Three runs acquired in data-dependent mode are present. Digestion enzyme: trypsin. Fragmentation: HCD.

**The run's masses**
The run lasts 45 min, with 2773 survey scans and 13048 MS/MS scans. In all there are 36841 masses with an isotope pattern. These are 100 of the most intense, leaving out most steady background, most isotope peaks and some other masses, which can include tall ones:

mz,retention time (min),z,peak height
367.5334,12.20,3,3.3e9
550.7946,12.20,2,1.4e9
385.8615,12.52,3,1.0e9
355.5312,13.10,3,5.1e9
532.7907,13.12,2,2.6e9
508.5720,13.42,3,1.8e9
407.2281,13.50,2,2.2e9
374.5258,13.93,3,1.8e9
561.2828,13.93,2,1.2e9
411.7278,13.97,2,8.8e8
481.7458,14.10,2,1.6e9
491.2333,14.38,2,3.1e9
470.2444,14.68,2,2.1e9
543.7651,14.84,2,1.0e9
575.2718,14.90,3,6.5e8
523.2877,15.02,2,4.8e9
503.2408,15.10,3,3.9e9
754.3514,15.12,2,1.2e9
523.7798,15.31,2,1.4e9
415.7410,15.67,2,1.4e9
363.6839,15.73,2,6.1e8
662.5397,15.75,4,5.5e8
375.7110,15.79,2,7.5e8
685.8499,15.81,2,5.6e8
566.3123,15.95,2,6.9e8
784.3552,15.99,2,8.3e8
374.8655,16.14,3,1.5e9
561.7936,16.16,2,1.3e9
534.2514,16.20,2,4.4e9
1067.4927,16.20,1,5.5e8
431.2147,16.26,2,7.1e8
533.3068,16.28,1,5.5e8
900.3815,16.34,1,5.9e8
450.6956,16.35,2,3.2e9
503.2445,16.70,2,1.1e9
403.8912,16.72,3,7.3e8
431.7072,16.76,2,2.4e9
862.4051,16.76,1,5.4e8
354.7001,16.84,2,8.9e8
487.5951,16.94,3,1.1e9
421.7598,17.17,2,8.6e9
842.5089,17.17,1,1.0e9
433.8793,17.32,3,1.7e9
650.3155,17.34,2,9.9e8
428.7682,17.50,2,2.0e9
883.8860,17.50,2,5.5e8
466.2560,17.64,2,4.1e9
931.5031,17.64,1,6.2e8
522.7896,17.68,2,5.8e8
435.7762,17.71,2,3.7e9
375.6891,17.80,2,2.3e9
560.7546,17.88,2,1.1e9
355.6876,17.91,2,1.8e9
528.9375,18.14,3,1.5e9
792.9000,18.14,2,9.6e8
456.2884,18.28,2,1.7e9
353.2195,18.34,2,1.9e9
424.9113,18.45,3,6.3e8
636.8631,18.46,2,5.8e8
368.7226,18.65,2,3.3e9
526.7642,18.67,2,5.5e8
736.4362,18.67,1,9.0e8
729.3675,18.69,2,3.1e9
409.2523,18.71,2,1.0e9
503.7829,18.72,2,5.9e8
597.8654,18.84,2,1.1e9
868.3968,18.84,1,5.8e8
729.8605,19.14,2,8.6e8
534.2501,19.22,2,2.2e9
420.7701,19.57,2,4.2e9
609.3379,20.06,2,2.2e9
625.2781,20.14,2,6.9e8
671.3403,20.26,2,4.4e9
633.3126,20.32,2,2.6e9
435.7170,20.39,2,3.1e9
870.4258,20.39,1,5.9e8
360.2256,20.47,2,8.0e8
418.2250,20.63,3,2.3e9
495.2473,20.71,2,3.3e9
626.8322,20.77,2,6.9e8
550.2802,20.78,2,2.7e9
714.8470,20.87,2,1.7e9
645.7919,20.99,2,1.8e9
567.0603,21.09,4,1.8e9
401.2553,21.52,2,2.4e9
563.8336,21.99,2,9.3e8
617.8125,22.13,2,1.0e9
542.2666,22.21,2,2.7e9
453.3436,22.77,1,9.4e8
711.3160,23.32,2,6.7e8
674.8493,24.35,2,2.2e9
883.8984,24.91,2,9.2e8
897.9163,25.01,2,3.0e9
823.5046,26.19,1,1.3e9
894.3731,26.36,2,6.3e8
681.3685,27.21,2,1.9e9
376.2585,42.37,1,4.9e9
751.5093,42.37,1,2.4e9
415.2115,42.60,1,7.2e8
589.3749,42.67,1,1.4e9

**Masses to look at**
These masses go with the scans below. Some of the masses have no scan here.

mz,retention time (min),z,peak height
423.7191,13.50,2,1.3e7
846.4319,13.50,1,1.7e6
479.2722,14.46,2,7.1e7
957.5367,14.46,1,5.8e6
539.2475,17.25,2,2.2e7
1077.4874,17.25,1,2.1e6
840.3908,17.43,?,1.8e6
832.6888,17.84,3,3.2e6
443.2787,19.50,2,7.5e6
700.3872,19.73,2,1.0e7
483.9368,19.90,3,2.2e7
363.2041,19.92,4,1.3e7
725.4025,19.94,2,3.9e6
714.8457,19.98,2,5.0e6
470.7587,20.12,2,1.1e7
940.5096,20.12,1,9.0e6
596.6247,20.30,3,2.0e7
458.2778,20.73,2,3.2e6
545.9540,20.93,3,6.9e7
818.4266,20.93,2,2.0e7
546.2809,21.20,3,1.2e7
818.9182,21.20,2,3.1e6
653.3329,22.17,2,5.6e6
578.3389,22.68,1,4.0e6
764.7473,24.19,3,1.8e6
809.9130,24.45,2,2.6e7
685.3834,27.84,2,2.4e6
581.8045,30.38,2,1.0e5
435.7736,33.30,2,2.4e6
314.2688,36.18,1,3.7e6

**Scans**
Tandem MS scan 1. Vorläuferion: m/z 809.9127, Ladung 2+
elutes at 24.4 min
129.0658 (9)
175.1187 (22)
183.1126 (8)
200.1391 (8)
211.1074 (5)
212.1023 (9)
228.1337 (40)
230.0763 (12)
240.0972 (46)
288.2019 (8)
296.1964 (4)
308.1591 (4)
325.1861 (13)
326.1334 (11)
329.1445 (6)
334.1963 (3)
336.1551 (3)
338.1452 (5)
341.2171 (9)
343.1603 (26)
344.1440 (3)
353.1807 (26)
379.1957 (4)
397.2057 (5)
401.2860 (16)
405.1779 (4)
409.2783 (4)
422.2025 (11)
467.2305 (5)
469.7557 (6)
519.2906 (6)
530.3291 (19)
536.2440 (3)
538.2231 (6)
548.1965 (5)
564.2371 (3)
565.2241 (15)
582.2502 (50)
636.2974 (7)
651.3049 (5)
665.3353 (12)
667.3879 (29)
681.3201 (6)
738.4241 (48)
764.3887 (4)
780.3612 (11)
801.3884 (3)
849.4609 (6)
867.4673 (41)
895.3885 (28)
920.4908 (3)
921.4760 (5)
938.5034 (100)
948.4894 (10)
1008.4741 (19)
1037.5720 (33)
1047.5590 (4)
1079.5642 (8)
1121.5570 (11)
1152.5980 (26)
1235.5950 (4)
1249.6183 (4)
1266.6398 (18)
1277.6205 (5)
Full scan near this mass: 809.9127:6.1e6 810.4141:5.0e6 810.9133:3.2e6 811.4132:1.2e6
Peak identities: 175.1187 y1+ +R | 288.2019 y2+ +L | 401.2860 y3+ +L | 530.3291 y4+ +E | 667.3879 y5+ +H | 738.4241 y6+ +A | 867.4673 y7+ +E | 938.5034 y8+ +A | 469.7557 y8++ | 1037.5720 y9+ +V | 519.2906 y9++ | 1152.5980 y10+ +D | 1266.6398 y11+ +N | 240.0972 b2+ +[Gln->pyro-Glu]-QQ | 353.1807 b3+ +L | 582.2502 b5+ +ND | 681.3201 b6+ +V | 849.4609 y7-H2O+ | 920.4908 y8-H2O+ | 921.4760 y8-NH3+ | 1249.6183 y11-NH3+ | 336.1551 b3-NH3+ | 564.2371 b5-H2O+ | 565.2241 b5-NH3+ | 536.2440 b10-H2O++ | 212.1023 a2+ | 325.1861 a3+ | 200.1391 int LN-CO | 228.1337 int LN | 230.0763 int ND | 329.1445 int NDV | 338.1452 int EAH | 343.1603 int LND
Proposed peptides:
* [Gln->pyro-Glu]-QQLNDVAEAHELLR (0.99)

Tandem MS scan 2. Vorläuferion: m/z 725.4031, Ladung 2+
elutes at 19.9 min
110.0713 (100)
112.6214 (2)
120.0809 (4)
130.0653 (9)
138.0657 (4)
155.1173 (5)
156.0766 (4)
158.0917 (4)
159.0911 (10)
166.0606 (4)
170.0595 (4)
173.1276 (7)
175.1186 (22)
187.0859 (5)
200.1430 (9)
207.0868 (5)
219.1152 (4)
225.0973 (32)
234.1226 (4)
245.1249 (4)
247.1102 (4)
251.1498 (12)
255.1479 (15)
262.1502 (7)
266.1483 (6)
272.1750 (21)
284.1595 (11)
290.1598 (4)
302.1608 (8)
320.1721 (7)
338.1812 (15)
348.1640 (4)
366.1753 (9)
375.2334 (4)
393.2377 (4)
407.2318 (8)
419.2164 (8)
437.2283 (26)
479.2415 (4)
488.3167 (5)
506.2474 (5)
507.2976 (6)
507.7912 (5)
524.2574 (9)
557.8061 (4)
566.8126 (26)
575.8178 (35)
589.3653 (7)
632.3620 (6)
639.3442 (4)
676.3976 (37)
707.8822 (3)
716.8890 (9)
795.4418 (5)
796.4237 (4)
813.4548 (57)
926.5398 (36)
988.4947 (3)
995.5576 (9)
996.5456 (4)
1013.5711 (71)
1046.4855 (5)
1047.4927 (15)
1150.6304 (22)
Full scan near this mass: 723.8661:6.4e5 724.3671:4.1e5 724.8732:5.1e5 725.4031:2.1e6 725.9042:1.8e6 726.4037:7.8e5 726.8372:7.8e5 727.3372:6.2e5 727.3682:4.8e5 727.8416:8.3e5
Peak identities: 175.1186 y1+ +R | 262.1502 y2+ +S | 375.2334 y3+ +L | 488.3167 y4+ +L | 589.3653 y5+ +T | 676.3976 y6+ +S | 813.4548 y7+ +H | 407.2318 y7++ | 926.5398 y8+ +L | 1013.5711 y9+ +S | 1150.6304 y10+ +H | 575.8178 y10++ | 632.3620 y11++ +L | 437.2283 b3+ +WLH | 524.2574 b4+ +S | 158.0917 y1-NH3+ | 245.1249 y2-NH3+ | 795.4418 y7-H2O+ | 796.4237 y7-NH3+ | 995.5576 y9-H2O+ | 996.5456 y9-NH3+ | 566.8126 y10-H2O++ | 419.2164 b3-H2O+ | 506.2474 b4-H2O+ | 272.1750 a2+ | 716.8890 parent-NH3++ | 207.0868 int HS-H2O | 225.0973 int HS | 251.1498 int LH | 320.1721 int LHS-H2O | 338.1812 int LHS | 110.0713 H immonium | 159.0911 W immonium
Proposed peptides:
* WLHSLHSTLLSR (0.99)

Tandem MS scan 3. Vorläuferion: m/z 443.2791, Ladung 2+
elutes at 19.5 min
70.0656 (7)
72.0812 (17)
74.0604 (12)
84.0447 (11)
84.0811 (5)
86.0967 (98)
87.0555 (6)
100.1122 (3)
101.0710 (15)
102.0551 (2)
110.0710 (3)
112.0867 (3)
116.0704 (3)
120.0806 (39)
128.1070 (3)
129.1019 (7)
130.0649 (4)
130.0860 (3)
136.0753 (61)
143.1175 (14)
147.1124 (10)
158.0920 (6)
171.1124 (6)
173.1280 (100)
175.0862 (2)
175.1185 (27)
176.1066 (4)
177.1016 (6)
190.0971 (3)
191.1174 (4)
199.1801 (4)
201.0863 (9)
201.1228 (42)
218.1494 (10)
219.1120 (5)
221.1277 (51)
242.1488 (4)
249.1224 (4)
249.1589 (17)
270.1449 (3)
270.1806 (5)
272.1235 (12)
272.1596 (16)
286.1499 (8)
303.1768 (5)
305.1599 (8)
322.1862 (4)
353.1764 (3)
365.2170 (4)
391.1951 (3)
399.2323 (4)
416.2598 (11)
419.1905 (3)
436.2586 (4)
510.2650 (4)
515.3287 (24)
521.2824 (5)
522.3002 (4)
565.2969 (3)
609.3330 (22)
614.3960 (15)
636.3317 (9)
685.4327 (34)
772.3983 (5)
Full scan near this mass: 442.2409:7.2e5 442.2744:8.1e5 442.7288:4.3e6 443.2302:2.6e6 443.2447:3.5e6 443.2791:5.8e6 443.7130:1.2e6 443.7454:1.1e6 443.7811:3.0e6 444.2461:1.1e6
Peak identities: 175.1185 y1+ +R | 303.1768 y2+ +Q | 416.2598 y3+ +L | 515.3287 y4+ +V | 614.3960 y5+ +V | 685.4327 y6+ +A | 201.1228 b2+ +SL | 272.1596 b3+ +A | 158.0920 y1-NH3+ | 286.1499 y2-NH3+ | 399.2323 y3-NH3+ | 173.1280 a2+ | 143.1175 int AV-CO | 171.1124 int AV | 242.1488 int LQ | 270.1806 int AVV | 72.0812 V immonium | 84.0447 Q-NH3 immonium | 86.0967 L/I immonium | 101.0710 Q immonium | 112.0867 R-NH3 immonium
Proposed peptides:
* SLAVVLQR (0.99)

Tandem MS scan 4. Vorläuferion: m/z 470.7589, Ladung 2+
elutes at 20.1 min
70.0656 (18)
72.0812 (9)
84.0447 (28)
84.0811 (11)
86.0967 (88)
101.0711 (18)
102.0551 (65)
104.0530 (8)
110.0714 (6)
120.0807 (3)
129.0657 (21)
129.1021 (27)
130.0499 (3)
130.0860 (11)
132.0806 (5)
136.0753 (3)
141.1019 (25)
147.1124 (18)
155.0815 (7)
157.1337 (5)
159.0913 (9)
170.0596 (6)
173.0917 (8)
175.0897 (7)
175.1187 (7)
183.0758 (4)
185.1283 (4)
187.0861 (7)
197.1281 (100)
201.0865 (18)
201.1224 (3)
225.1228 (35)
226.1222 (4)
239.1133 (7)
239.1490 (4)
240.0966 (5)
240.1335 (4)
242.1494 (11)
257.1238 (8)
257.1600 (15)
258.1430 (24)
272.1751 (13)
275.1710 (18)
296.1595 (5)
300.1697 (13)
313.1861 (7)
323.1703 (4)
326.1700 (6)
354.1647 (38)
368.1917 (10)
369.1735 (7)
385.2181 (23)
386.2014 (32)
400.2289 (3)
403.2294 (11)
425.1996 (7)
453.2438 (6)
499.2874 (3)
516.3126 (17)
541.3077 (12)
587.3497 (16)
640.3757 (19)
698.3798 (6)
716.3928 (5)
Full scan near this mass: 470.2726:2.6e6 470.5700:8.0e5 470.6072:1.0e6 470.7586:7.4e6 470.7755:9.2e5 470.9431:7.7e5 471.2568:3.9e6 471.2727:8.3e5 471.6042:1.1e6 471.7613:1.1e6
Peak identities: 147.1124 y1+ +K | 275.1710 y2+ +Q | 403.2294 y3+ +Q | 516.3126 y4+ +L | 587.3497 y5+ +A | 716.3928 y6+ +E | 225.1228 b2+ +[Gln->pyro-Glu]-QI | 354.1647 b3+ +E | 425.1996 b4+ +A | 129.1021 y1-H2O+ | 130.0860 y1-NH3+ | 257.1600 y2-H2O+ | 258.1430 y2-NH3+ | 385.2181 y3-H2O+ | 386.2014 y3-NH3+ | 499.2874 y4-NH3+ | 698.3798 y6-H2O+ | 84.0447 a1+ | 197.1281 a2+ | 326.1700 a3+ | 157.1337 int AL-CO | 173.0917 int EA-CO | 183.0758 int EA-H2O | 185.1283 int AL | 201.0865 int EA | 242.1494 int LQ | 257.1238 int QQ | 313.1861 int ALQ | 84.0811 K-NH3 immonium | 86.0967 L/I immonium | 101.0711 Q immonium | 102.0551 E immonium
Proposed peptides:
* [Gln->pyro-Glu]-QIEALQQK (0.99)

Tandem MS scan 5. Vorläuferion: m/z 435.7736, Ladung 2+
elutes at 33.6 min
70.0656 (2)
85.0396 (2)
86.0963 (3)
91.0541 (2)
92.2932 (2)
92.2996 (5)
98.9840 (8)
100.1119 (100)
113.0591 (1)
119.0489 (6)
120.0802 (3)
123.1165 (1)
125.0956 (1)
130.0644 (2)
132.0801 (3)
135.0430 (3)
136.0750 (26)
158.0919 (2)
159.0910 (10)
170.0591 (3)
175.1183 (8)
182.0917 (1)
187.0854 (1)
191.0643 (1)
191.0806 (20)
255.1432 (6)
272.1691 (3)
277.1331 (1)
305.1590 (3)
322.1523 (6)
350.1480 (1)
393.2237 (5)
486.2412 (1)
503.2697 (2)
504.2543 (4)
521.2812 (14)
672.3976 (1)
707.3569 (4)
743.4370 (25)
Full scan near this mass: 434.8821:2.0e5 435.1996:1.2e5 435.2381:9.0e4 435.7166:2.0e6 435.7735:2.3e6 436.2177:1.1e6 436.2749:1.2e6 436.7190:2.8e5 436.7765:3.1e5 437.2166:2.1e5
Peak identities: no ion series assigned
Proposed peptides: unidentified

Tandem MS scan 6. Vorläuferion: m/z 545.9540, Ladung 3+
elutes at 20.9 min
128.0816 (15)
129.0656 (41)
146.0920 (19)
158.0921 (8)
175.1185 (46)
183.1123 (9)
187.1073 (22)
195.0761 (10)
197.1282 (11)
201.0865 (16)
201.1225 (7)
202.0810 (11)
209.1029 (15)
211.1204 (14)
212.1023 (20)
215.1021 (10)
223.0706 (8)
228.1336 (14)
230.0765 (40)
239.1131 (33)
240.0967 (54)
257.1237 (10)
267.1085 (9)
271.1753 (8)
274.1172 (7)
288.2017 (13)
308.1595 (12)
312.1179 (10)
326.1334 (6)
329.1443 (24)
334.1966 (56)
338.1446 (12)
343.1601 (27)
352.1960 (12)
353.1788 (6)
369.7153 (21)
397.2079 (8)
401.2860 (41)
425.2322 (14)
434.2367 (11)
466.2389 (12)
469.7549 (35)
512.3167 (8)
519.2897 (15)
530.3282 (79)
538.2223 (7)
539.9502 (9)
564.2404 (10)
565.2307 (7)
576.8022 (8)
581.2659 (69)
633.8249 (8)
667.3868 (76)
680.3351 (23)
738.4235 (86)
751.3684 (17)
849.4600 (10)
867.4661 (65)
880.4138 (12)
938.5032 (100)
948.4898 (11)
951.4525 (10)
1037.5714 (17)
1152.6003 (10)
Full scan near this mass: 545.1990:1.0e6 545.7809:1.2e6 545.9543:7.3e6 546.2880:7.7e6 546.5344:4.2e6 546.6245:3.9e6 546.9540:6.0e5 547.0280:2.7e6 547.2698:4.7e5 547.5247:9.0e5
Compared with scan 1, the neutral mass is about 17.03 Da heavier. Recurring here: that scan's y5+, y6+, y7+, y8+, y8++, y9+, y9++ and y10+. Moved by the same mass: that scan's b2+ to 257.1237.
Peak identities: 175.1185 y1+ +R | 288.2017 y2+ +L | 401.2860 y3+ +L | 530.3282 y4+ +E | 667.3868 y5+ +H | 334.1966 y5++ | 738.4235 y6+ +A | 369.7153 y6++ | 867.4661 y7+ +E | 434.2367 y7++ | 938.5032 y8+ +A | 469.7549 y8++ | 1037.5714 y9+ +V | 519.2897 y9++ | 1152.6003 y10+ +D | 576.8022 y10++ | 633.8249 y11++ +N | 257.1237 b2+ +QQ | 158.0921 y1-NH3+ | 271.1753 y2-NH3+ | 512.3167 y4-H2O+ | 849.4600 y7-H2O+ | 425.2322 y7-H2O++ | 239.1131 b2-H2O+ | 240.0967 b2-NH3+ | 352.1960 b3-H2O+ | 353.1788 b3-NH3+ | 466.2389 b4-H2O+ | 581.2659 b5-H2O+ | 680.3351 b6-H2O+ | 751.3684 b7-H2O+ | 880.4138 b8-H2O+ | 951.4525 b9-H2O+ | 539.9502 parent-H2O+++ | 187.1073 int DV-CO | 201.0865 int AE | 202.0810 int ND-CO | 209.1029 int AH | 215.1021 int DV | 228.1336 int LN | 230.0765 int ND | 267.1085 int HE | 329.1443 int NDV | 338.1446 int EAH | 343.1601 int LND
Proposed peptides:
* QQLNDVAEAHELLR (0.99)

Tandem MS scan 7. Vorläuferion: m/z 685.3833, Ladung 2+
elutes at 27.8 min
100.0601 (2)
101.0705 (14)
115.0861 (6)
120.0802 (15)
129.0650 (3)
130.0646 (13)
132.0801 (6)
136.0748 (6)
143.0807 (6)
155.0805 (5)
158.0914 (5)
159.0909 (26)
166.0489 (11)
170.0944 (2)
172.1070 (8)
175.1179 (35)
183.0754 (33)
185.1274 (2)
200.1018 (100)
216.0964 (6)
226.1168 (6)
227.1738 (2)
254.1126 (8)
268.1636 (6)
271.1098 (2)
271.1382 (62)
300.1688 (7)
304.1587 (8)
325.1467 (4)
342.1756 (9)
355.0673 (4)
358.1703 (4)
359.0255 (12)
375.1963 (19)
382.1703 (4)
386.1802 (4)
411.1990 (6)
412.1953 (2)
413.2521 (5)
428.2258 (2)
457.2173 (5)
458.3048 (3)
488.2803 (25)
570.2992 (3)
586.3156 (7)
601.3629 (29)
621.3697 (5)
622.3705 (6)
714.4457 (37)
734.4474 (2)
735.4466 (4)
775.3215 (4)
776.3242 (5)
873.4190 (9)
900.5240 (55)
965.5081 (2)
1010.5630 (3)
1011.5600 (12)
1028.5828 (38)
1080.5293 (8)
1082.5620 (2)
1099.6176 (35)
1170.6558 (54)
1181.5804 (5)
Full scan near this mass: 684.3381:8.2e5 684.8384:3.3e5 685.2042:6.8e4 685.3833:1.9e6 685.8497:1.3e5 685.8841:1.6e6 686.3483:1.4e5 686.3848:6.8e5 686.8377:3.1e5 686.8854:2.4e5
Peak identities: 175.1179 y1+ +R | 304.1587 y2+ +E | 375.1963 y3+ +A | 488.2803 y4+ +L | 601.3629 y5+ +L | 714.4457 y6+ +L | 900.5240 y7+ +W | 1028.5828 y8+ +Q | 1099.6176 y9+ +A | 1170.6558 y10+ +A | 200.1018 b2+ +AQ | 271.1382 b3+ +A | 342.1756 b4+ +A | 158.0914 y1-NH3+ | 358.1703 y3-NH3+ | 1010.5630 y8-H2O+ | 1011.5600 y8-NH3+ | 183.0754 b2-NH3+ | 254.1126 b3-NH3+ | 325.1467 b4-NH3+ | 172.1070 a2+ | 115.0861 int AA-CO | 143.0807 int AA | 185.1274 int LA | 227.1738 int LL | 300.1688 int WL | 386.1802 int AQW | 413.2521 int WLL | 428.2258 int QWL | 457.2173 int AAQW | 101.0705 Q immonium | 159.0909 W immonium
Proposed peptides:
* AQAAQWLLLAER (0.99)

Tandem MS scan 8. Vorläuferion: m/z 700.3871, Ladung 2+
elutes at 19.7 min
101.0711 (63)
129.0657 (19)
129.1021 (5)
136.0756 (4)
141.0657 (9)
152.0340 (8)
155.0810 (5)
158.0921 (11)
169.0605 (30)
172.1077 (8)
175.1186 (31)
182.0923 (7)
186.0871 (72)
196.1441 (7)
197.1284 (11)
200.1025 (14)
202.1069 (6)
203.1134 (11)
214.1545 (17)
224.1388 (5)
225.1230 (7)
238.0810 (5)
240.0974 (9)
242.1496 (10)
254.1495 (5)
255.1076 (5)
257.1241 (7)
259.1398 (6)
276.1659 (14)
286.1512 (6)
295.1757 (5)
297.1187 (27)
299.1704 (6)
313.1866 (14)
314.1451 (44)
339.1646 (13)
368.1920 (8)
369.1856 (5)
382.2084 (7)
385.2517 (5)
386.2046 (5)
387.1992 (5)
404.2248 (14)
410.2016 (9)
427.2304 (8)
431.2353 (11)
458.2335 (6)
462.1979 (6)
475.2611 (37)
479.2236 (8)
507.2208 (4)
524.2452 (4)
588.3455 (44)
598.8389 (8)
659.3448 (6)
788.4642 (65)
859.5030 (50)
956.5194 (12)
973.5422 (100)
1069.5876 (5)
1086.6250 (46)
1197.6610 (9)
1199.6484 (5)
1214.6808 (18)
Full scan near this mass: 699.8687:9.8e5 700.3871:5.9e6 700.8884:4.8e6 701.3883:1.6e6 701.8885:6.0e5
Peak identities: 175.1186 y1+ +R | 276.1659 y2+ +T | 404.2248 y3+ +Q | 475.2611 y4+ +A | 588.3455 y5+ +I | 788.4642 y7+ +SI | 859.5030 y8+ +A | 973.5422 y9+ +N | 1086.6250 y10+ +L | 1214.6808 y11+ +Q | 186.0871 b2+ +GQ | 314.1451 b3+ +Q | 427.2304 b4+ +L | 259.1398 y2-NH3+ | 387.1992 y3-NH3+ | 458.2335 y4-NH3+ | 956.5194 y9-NH3+ | 1197.6610 y11-NH3+ | 598.8389 y11-H2O++ | 169.0605 b2-NH3+ | 297.1187 b3-NH3+ | 410.2016 b4-NH3+ | 524.2452 b5-NH3+ | 158.0921 a2+ | 286.1512 a3+ | 172.1077 int AQ-CO | 200.1025 int AQ | 214.1545 int QL-CO | 242.1496 int QL | 257.1241 int QQ | 299.1704 int LNA | 313.1866 int IAQ | 386.2046 int LNAS | 101.0711 Q immonium
Proposed peptides:
* GQQLNASIIAQTR (0.99)

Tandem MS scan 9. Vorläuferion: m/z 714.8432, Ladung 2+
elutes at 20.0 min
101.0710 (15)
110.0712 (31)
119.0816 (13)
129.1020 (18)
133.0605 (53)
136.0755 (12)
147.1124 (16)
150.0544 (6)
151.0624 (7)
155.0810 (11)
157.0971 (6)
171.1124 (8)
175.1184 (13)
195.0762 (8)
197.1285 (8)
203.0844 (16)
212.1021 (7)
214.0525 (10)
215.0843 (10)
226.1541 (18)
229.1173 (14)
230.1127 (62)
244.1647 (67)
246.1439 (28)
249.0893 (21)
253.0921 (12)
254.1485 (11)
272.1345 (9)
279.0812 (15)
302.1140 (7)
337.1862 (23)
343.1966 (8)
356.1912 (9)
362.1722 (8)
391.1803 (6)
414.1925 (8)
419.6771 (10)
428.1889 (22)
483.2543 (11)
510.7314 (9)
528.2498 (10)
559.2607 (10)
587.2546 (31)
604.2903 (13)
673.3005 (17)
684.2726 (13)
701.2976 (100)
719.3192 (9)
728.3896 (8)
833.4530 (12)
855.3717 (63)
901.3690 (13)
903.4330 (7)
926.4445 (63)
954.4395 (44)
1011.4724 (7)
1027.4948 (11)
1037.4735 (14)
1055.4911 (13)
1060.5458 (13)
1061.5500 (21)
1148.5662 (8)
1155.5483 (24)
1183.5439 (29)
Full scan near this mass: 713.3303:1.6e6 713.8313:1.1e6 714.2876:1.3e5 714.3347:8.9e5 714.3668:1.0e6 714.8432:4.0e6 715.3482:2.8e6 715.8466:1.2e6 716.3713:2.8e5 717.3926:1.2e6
Peak identities: 133.0605 y1+ +N | 246.1439 y2+ +L | 728.3896 y7+ | 272.1345 b2+ +RD | 587.2546 b4+ +WE | 701.2976 b5+ +N | 855.3717 b7+ +PG | 428.1889 b7++ | 954.4395 b8+ +V | 1055.4911 b9+ +T | 528.2498 b9++ | 1183.5439 b10+ +Q | 229.1173 y2-NH3+ | 356.1912 y3-H2O+ | 684.2726 b5-NH3+ | 419.6771 b7-NH3++ | 1037.4735 b9-H2O+ | 559.2607 a4+ | 673.3005 a5+ | 926.4445 a8+ | 1027.4948 a9+ | 1155.5483 a10+ | 254.1485 int PGV | 343.1966 int TQL | 483.2543 int PGVTQ | 101.0710 Q immonium
Proposed peptides:
* RDWENPGVTQLN (0.90)

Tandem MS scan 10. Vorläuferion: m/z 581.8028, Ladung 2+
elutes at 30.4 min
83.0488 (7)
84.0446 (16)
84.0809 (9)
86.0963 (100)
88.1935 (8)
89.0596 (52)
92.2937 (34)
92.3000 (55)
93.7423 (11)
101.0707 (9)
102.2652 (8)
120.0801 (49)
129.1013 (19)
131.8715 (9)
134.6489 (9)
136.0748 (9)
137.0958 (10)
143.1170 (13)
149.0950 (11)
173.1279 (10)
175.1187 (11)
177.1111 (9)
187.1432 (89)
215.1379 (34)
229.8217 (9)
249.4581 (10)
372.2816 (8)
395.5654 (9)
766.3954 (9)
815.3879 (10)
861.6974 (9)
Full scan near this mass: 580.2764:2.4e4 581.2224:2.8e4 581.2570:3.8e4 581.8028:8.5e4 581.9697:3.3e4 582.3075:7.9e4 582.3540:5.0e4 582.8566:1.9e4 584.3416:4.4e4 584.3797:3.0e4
Peak identities: no ion series assigned
Proposed peptides: unassigned

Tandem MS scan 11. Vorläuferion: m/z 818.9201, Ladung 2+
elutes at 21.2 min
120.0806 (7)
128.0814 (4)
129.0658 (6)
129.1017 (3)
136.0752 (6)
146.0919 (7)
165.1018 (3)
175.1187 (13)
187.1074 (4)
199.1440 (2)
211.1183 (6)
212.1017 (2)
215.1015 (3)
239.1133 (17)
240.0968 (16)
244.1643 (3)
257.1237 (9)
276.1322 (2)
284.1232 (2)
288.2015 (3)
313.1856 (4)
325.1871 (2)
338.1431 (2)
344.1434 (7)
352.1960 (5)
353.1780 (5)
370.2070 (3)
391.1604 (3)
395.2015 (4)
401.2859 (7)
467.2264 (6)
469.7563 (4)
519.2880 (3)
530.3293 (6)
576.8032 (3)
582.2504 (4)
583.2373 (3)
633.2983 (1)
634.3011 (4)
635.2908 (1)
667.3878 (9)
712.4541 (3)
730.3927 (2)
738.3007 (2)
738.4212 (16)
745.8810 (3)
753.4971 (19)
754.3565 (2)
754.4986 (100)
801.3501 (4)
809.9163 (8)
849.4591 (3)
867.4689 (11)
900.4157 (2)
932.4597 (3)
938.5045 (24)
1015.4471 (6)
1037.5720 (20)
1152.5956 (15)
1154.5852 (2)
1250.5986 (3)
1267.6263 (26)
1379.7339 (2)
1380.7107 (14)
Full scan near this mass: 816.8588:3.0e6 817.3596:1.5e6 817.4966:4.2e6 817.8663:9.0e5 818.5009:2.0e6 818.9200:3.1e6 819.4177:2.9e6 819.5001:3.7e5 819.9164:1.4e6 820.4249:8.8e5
Relative to scan 6, the neutral mass is about 0.99 Da heavier. Shared peaks include scan 6's y6+, y7+, y8+, y8++, y9+, y9++, y10+ and y10++.
Peak identities: 175.1187 y1+ +R | 288.2015 y2+ +L | 401.2859 y3+ +L | 530.3293 y4+ +E | 667.3878 y5+ +H | 738.4212 y6+ +A | 867.4689 y7+ +E | 938.5045 y8+ +A | 469.7563 y8++ | 1037.5720 y9+ +V | 519.2880 y9++ | 1152.5956 y10+ +D | 576.8032 y10++ | 1267.6263 y11+ +N[Deamidated] | 1380.7107 y12+ +L | 257.1237 b2+ +QQ | 370.2070 b3+ +L | 849.4591 y7-H2O+ | 1250.5986 y11-NH3+ | 745.8810 y13-H2O++ | 239.1133 b2-H2O+ | 240.0968 b2-NH3+ | 352.1960 b3-H2O+ | 353.1780 b3-NH3+ | 467.2264 b4-H2O+ | 582.2504 b5-H2O+ | 583.2373 b5-NH3+ | 809.9163 parent-H2O++ | 187.1074 int DV-CO | 215.1015 int DV | 338.1431 int EAH | 344.1434 int LN[Deamidated]D
Proposed peptides:
* QQLN[Deamidated]DVAEAHELLR (0.99)

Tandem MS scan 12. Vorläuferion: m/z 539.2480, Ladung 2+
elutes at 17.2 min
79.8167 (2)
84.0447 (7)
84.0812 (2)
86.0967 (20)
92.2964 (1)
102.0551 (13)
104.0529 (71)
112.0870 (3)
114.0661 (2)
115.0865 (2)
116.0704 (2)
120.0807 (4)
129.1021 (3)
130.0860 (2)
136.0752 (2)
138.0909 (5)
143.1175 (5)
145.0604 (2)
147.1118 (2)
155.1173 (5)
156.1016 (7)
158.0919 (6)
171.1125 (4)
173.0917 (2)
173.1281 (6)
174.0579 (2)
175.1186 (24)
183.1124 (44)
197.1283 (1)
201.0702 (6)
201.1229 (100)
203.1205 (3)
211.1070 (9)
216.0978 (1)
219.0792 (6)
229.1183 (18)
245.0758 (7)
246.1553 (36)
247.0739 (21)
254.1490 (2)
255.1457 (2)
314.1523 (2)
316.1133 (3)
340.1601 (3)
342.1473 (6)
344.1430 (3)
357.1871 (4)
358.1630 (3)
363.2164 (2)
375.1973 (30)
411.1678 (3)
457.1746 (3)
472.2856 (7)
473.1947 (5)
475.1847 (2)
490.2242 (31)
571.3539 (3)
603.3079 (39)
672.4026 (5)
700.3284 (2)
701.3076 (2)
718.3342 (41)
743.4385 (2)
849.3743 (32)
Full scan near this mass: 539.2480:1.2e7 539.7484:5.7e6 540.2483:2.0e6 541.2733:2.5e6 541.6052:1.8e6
Peak identities: 175.1186 y1+ +R | 246.1553 y2+ +A | 375.1973 y3+ +E | 490.2242 y4+ +D | 603.3079 y5+ +I | 718.3342 y6+ +D | 849.3743 y7+ +M | 229.1183 b2+ +EV | 475.1847 b4+ +MD | 158.0919 y1-NH3+ | 357.1871 y3-H2O+ | 473.1947 y4-NH3+ | 700.3284 y6-H2O+ | 701.3076 y6-NH3+ | 211.1070 b2-H2O+ | 342.1473 b3-H2O+ | 457.1746 b4-H2O+ | 102.0551 a1+ | 201.1229 a2+ | 219.0792 int MD-CO | 245.0758 int DE | 247.0739 int MD | 316.1133 int DEA | 344.1430 int DID | 84.0447 E-H2O immonium | 86.0967 L/I immonium | 104.0529 M immonium | 112.0870 R-NH3 immonium
Proposed peptides:
* EVMDIDEAR (0.99)

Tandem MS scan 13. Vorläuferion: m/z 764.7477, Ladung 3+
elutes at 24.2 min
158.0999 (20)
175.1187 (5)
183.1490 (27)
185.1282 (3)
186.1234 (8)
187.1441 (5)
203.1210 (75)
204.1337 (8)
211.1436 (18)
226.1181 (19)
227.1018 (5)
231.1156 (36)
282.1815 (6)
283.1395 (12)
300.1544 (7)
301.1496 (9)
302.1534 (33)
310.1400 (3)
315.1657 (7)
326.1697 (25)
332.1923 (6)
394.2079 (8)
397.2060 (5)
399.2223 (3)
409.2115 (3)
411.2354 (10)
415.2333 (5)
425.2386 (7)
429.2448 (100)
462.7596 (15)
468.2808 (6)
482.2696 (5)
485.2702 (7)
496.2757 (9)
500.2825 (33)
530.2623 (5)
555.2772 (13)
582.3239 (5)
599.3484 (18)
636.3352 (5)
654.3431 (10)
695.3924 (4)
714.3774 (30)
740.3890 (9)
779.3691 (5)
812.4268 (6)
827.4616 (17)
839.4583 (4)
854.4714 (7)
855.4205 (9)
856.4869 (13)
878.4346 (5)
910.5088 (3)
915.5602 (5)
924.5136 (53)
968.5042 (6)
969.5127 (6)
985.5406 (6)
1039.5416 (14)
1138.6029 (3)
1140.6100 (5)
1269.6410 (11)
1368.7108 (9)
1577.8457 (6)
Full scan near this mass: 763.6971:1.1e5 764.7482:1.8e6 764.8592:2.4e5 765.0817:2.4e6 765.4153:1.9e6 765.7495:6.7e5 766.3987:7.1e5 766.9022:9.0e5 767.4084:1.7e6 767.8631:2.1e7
Peak identities: 204.1337 y2+ +GK | 332.1923 y3+ +Q | 429.2448 y4+ +P | 500.2825 y5+ +A | 599.3484 y6+ +V | 714.3774 y7+ +D | 827.4616 y8+ +L | 924.5136 y9+ +P | 462.7596 y9++ | 1577.8457 y16+ | 231.1156 b2+ +MV | 302.1534 b3+ +A | 415.2333 b4+ +L | 530.2623 b5+ +D | 812.4268 b8+ +GKP | 1140.6100 b12+ | 1269.6410 b13+ +E | 1368.7108 b14+ +V | 186.1234 y2-H2O+ | 315.1657 y3-NH3+ | 411.2354 y4-H2O+ | 582.3239 y6-NH3+ | 203.1210 a2+ | 183.1490 int PL-CO | 185.1282 int AL | 211.1436 int PL | 226.1181 int PQ | 282.1815 int PLA | 283.1395 int PQG | 300.1544 int ALD | 301.1496 int DGK | 326.1697 int EVP | 399.2223 int VALD | 425.2386 int VPLD | 496.2757 int PLDVA | 555.2772 int PLASGE
Proposed peptides:
* MVALDGKPLASGEVPLDVAPQGK (0.99)

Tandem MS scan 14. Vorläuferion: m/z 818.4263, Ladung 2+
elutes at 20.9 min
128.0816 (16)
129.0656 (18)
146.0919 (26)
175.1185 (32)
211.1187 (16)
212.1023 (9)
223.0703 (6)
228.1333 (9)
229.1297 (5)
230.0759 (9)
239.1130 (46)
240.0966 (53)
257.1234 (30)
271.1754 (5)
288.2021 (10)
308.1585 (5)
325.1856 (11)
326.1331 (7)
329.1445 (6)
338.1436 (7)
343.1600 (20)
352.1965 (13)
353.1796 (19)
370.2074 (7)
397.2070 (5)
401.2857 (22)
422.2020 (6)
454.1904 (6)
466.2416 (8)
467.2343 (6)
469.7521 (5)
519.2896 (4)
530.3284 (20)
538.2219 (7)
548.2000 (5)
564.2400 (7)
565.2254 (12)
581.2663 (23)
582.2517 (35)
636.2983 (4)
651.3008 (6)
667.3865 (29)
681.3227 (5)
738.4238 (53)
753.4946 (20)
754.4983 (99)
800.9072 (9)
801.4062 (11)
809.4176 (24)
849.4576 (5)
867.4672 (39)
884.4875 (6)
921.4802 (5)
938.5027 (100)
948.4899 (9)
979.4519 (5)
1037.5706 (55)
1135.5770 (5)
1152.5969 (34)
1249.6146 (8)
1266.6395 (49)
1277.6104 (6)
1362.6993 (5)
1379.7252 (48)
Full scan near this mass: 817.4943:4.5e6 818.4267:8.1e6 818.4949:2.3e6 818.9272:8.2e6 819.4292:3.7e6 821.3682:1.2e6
Same neutral mass as scan 6, in a different charge state and at about the same time. The peaks in common include scan 6's y5+, y6+, y7+, y8+, y8++, y9+, y9++ and y10+.
Peak identities: 175.1185 y1+ +R | 288.2021 y2+ +L | 401.2857 y3+ +L | 530.3284 y4+ +E | 667.3865 y5+ +H | 738.4238 y6+ +A | 867.4672 y7+ +E | 938.5027 y8+ +A | 469.7521 y8++ | 1037.5706 y9+ +V | 519.2896 y9++ | 1152.5969 y10+ +D | 1266.6395 y11+ +N | 1379.7252 y12+ +L | 257.1234 b2+ +QQ | 370.2074 b3+ +L | 271.1754 y2-NH3+ | 849.4576 y7-H2O+ | 921.4802 y8-NH3+ | 1135.5770 y10-NH3+ | 1249.6146 y11-NH3+ | 1362.6993 y12-NH3+ | 239.1130 b2-H2O+ | 240.0966 b2-NH3+ | 352.1965 b3-H2O+ | 353.1796 b3-NH3+ | 466.2416 b4-H2O+ | 581.2663 b5-H2O+ | 582.2517 b5-NH3+ | 681.3227 b6-NH3+ | 229.1297 a2+ | 809.4176 parent-H2O++ | 228.1333 int LN | 230.0759 int ND | 329.1445 int NDV | 338.1436 int EAH | 343.1600 int LND
Proposed peptides:
* QQLNDVAEAHELLR (0.99)

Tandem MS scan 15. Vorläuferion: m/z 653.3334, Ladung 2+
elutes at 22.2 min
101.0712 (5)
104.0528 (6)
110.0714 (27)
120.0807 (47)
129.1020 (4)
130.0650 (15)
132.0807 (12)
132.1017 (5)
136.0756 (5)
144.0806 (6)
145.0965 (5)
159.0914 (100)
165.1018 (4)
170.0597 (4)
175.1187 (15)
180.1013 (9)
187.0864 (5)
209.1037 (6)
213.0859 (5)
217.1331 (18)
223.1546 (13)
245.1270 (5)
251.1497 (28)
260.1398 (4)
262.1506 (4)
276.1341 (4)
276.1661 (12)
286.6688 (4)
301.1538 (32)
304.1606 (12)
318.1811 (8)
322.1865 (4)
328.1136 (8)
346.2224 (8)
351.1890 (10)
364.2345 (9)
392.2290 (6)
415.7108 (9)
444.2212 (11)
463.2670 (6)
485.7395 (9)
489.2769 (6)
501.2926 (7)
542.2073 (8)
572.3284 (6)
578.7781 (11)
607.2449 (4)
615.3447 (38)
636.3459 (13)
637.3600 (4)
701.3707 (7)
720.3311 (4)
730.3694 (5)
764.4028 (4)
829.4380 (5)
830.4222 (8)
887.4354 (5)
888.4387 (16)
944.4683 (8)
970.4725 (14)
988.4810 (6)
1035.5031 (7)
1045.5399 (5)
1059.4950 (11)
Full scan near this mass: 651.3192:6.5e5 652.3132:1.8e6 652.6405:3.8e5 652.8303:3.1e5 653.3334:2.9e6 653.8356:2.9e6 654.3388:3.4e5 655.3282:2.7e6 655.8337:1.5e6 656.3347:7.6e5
Peak identities: 132.1017 y1+ +L | 318.1811 y2+ +W | 251.1497 b2+ +HL | 364.2345 b3+ +L | 501.2926 b4+ +H | 572.3284 b5+ +A | 286.6688 b5++ | 701.3707 b6+ +E | 351.1890 b6++ | 830.4222 b7+ +E | 415.7108 b7++ | 887.4354 b8+ +G | 444.2212 b8++ | 988.4810 b9+ +T | 346.2224 b3-H2O+ | 970.4725 b9-H2O+ | 485.7395 b9-H2O++ | 578.7781 b10-H2O++ | 223.1546 a2+ | 209.1037 int HA | 322.1865 int LHA | 110.0714 H immonium | 159.0914 W immonium
Proposed peptides:
* HLLHAEEGTWL (0.99)

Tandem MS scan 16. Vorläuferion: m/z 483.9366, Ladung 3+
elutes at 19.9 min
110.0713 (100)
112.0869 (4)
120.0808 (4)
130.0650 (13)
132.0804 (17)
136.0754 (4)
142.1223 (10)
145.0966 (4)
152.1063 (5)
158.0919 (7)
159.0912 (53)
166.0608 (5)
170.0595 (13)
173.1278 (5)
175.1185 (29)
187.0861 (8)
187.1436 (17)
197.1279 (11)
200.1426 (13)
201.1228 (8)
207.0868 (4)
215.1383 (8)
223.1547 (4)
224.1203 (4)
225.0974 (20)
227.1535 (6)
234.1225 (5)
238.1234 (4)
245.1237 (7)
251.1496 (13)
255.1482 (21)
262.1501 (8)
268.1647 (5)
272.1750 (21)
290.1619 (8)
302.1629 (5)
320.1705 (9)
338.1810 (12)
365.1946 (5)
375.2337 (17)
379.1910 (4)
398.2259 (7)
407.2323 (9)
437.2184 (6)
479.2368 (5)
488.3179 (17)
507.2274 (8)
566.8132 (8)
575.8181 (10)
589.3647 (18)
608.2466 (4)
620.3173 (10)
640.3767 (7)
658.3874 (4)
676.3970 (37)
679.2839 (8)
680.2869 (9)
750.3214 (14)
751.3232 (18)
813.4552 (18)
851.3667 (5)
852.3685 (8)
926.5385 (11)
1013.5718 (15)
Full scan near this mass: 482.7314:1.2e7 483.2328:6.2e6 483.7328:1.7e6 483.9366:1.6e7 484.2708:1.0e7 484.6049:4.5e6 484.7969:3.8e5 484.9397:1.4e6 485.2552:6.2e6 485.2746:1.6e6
Same neutral mass as scan 2, in a different charge state and at about the same time. Shared peaks include that scan's y4+, y5+, y6+, y7+, y7++, y8+, y9+ and y10++.
Peak identities: 175.1185 y1+ +R | 262.1501 y2+ +S | 375.2337 y3+ +L | 488.3179 y4+ +L | 589.3647 y5+ +T | 676.3970 y6+ +S | 813.4552 y7+ +H | 407.2323 y7++ | 926.5385 y8+ +L | 1013.5718 y9+ +S | 575.8181 y10++ +H | 158.0919 y1-NH3+ | 245.1237 y2-NH3+ | 658.3874 y6-H2O+ | 398.2259 y7-H2O++ | 566.8132 y10-H2O++ | 272.1750 a2+ | 173.1278 int SL-CO | 187.1436 int TL-CO | 197.1279 int TL-H2O | 201.1228 int SL | 207.0868 int HS-H2O | 215.1383 int TL | 223.1547 int LH-CO | 225.0974 int HS | 251.1496 int LH | 320.1705 int LHS-H2O | 338.1810 int LHS | 110.0713 H immonium | 112.0869 R-NH3 immonium | 159.0912 W immonium
Proposed peptides:
* WLHSLHSTLLSR (0.99)

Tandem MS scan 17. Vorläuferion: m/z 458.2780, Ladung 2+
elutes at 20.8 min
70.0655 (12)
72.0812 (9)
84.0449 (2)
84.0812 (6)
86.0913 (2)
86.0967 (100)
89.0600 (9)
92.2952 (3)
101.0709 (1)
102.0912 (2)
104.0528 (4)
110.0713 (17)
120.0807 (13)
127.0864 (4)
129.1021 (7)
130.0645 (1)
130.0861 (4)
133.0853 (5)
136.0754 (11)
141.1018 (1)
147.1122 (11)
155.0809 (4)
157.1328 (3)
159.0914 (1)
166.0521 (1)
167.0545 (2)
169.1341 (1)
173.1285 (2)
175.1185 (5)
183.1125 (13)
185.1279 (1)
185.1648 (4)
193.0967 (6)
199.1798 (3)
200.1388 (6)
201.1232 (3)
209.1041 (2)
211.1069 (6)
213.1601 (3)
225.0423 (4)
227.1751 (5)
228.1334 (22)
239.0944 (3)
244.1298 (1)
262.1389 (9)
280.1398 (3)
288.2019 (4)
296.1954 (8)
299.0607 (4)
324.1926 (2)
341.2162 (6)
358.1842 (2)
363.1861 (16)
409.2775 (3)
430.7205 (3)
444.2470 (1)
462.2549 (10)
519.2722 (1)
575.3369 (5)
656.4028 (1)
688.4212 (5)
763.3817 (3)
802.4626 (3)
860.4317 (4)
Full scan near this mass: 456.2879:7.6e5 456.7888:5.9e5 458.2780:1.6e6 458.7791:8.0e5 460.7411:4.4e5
Peak identities: 147.1122 y1+ +K | 262.1389 y2+ +D | 363.1861 y3+ +T | 462.2549 y4+ +V | 575.3369 y5+ +L | 688.4212 y6+ +L | 802.4626 y7+ +N | 228.1334 b2+ +LN | 341.2162 b3+ +L | 129.1021 y1-H2O+ | 130.0861 y1-NH3+ | 244.1298 y2-H2O+ | 444.2470 y4-H2O+ | 211.1069 b2-NH3+ | 324.1926 b3-NH3+ | 200.1388 a2+ | 173.1285 int VT-CO | 183.1125 int VT-H2O | 185.1648 int LV-CO | 199.1798 int LL-CO | 201.1232 int VT | 213.1601 int LV | 227.1751 int LL | 72.0812 V immonium | 84.0812 K-NH3 immonium | 86.0967 L/I immonium
Proposed peptides:
* LNLLVTDK (0.99)

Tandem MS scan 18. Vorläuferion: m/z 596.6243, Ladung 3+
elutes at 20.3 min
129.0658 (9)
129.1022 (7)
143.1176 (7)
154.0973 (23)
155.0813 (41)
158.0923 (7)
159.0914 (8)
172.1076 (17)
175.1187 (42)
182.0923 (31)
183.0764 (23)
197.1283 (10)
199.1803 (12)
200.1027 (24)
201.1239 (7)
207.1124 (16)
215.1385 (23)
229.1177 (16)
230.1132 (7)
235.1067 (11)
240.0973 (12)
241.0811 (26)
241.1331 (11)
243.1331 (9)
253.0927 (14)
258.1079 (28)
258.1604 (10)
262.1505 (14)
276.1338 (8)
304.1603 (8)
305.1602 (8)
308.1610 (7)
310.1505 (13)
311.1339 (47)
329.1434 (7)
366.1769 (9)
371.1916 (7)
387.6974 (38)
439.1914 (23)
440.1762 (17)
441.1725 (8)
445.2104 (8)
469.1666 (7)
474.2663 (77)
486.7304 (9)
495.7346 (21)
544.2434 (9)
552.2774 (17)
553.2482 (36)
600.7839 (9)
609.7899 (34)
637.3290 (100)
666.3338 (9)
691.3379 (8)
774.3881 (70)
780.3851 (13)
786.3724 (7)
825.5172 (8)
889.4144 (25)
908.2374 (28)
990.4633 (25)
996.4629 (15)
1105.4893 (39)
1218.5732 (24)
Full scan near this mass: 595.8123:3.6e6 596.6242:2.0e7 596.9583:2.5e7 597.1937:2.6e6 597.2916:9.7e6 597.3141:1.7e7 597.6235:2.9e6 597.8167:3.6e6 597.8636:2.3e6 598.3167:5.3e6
Peak identities: 175.1187 y1+ +R | 304.1603 y2+ +E | 474.2663 y4+ +GL | 637.3290 y5+ +Y | 774.3881 y6+ +H | 387.6974 y6++ | 889.4144 y7+ +D | 445.2104 y7++ | 990.4633 y8+ +T | 495.7346 y8++ | 1105.4893 y9+ +D | 553.2482 y9++ | 1218.5732 y10+ +L | 609.7899 y10++ | 666.3338 y11++ +I | 200.1027 b2+ +QA | 158.0923 y1-NH3+ | 486.7304 y8-H2O++ | 544.2434 y9-H2O++ | 600.7839 y10-H2O++ | 786.3724 y13-NH3++ | 182.0923 b2-H2O+ | 183.0764 b2-NH3+ | 310.1505 b3-H2O+ | 311.1339 b3-NH3+ | 439.1914 b4-H2O+ | 440.1762 b4-NH3+ | 552.2774 b5-H2O+ | 780.3851 b7-H2O+ | 996.4629 b9-H2O+ | 172.1076 a2+ | 201.1239 int LD-CO | 215.1385 int EI-CO | 229.1177 int LD | 230.1132 int QE-CO | 240.0973 int QE-H2O | 243.1331 int EI | 253.0927 int DH | 258.1079 int QE | 329.1434 int AQE | 371.1916 int QEI | 469.1666 int DTDH
Proposed peptides:
* QAQEILDTDHYGLER (0.99)

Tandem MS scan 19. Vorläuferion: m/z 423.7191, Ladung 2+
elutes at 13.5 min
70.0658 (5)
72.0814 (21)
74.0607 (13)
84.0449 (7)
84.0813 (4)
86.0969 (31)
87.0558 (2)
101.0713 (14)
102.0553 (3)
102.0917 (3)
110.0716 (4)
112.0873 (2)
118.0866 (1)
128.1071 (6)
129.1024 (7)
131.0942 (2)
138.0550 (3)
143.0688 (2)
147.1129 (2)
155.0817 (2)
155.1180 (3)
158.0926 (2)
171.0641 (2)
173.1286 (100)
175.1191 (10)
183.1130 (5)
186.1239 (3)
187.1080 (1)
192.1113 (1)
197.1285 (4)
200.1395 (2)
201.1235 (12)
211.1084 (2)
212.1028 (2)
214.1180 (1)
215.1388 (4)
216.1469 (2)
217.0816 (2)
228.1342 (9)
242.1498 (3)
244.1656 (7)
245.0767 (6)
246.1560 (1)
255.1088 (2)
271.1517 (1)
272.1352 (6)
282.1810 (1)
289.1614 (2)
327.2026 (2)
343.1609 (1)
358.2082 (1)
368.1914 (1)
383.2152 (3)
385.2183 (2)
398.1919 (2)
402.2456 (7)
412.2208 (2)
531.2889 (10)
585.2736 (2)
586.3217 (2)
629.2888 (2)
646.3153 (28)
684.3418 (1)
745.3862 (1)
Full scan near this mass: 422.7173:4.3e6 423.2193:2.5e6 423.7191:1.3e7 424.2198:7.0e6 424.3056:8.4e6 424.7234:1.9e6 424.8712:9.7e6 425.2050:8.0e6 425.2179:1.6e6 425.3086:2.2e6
Peak identities: 175.1191 y1+ +R | 289.1614 y2+ +N | 402.2456 y3+ +L | 531.2889 y4+ +E | 646.3153 y5+ +D | 745.3862 y6+ +V | 201.1235 b2+ +TV | 158.0926 y1-NH3+ | 271.1517 y2-H2O+ | 272.1352 y2-NH3+ | 385.2183 y3-NH3+ | 629.2888 y5-NH3+ | 183.1130 b2-H2O+ | 74.0607 a1+ | 173.1286 a2+ | 200.1395 int LN-CO | 217.0816 int DE-CO | 228.1342 int LN | 245.0767 int DE | 72.0814 V immonium | 84.0449 E-H2O immonium | 86.0969 L/I immonium | 87.0558 N immonium | 102.0553 E immonium | 112.0873 R-NH3 immonium
Proposed peptides:
* TVDELNR (0.99)

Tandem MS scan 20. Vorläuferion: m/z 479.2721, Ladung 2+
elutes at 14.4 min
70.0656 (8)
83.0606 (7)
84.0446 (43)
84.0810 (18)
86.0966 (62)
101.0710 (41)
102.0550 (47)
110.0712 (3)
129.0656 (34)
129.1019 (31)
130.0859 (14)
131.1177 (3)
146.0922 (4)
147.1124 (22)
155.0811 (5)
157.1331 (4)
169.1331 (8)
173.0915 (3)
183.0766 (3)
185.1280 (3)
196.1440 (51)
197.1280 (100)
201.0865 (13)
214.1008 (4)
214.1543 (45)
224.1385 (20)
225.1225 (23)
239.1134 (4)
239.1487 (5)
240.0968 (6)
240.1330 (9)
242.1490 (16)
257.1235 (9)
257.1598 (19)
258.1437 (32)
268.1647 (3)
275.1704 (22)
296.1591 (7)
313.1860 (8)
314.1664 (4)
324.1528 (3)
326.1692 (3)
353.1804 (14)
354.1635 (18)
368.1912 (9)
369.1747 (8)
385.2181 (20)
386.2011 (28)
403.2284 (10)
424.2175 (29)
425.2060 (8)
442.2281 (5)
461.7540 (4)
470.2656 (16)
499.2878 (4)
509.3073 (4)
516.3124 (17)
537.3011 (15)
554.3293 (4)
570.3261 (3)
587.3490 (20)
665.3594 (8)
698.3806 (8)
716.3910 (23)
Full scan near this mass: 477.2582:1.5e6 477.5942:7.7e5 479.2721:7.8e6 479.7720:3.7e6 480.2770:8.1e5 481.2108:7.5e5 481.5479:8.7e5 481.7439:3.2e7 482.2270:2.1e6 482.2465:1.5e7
Relative to scan 4, the neutral mass is about 17.03 Da heavier. Shared peaks include that scan's y1+, y2+, y3+, y4+, y5+ and y6+. Moved by the same mass: that scan's b2+ to 242.1490, b4+ to 442.2281.
Peak identities: 147.1124 y1+ +K | 275.1704 y2+ +Q | 403.2284 y3+ +Q | 516.3124 y4+ +L | 587.3490 y5+ +A | 716.3910 y6+ +E | 242.1490 b2+ +QI | 442.2281 b4+ +EA | 129.1019 y1-H2O+ | 130.0859 y1-NH3+ | 257.1598 y2-H2O+ | 258.1437 y2-NH3+ | 385.2181 y3-H2O+ | 386.2011 y3-NH3+ | 499.2878 y4-NH3+ | 570.3261 y5-NH3+ | 698.3806 y6-H2O+ | 224.1385 b2-H2O+ | 225.1225 b2-NH3+ | 353.1804 b3-H2O+ | 354.1635 b3-NH3+ | 424.2175 b4-H2O+ | 425.2060 b4-NH3+ | 537.3011 b5-H2O+ | 665.3594 b6-H2O+ | 101.0710 a1+ | 214.1543 a2+ | 470.2656 parent-H2O++ | 157.1331 int AL-CO | 173.0915 int EA-CO | 183.0766 int EA-H2O | 185.1280 int AL | 201.0865 int EA | 257.1235 int QQ | 313.1860 int ALQ | 84.0446 E-H2O immonium | 84.0810 K-NH3 immonium | 86.0966 L/I immonium | 102.0550 E immonium
Proposed peptides:
* QIEALQQK (0.99)

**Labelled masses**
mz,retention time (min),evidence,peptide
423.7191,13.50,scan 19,TVDELNR
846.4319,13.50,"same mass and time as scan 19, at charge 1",TVDELNR
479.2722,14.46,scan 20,QIEALQQK
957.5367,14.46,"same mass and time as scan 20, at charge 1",QIEALQQK
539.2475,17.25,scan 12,EVMDIDEAR
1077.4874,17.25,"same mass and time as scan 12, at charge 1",EVMDIDEAR
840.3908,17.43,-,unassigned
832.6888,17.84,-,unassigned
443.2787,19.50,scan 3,SLAVVLQR
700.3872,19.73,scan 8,GQQLNASIIAQTR
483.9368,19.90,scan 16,WLHSLHSTLLSR
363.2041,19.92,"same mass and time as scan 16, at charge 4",WLHSLHSTLLSR
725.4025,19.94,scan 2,WLHSLHSTLLSR
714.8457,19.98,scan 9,RDWENPGVTQLN
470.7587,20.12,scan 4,[Gln->pyro-Glu]-QIEALQQK
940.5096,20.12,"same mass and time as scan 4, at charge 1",[Gln->pyro-Glu]-QIEALQQK
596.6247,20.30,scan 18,QAQEILDTDHYGLER
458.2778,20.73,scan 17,LNLLVTDK
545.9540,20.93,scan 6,QQLNDVAEAHELLR
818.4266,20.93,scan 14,QQLNDVAEAHELLR
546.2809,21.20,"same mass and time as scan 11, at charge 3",QQLN[Deamidated]DVAEAHELLR
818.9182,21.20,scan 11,QQLN[Deamidated]DVAEAHELLR
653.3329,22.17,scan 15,HLLHAEEGTWL
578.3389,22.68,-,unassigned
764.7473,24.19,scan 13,MVALDGKPLASGEVPLDVAPQGK
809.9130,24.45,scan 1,[Gln->pyro-Glu]-QQLNDVAEAHELLR
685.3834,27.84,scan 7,AQAAQWLLLAER
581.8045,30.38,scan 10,unassigned
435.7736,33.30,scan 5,unassigned
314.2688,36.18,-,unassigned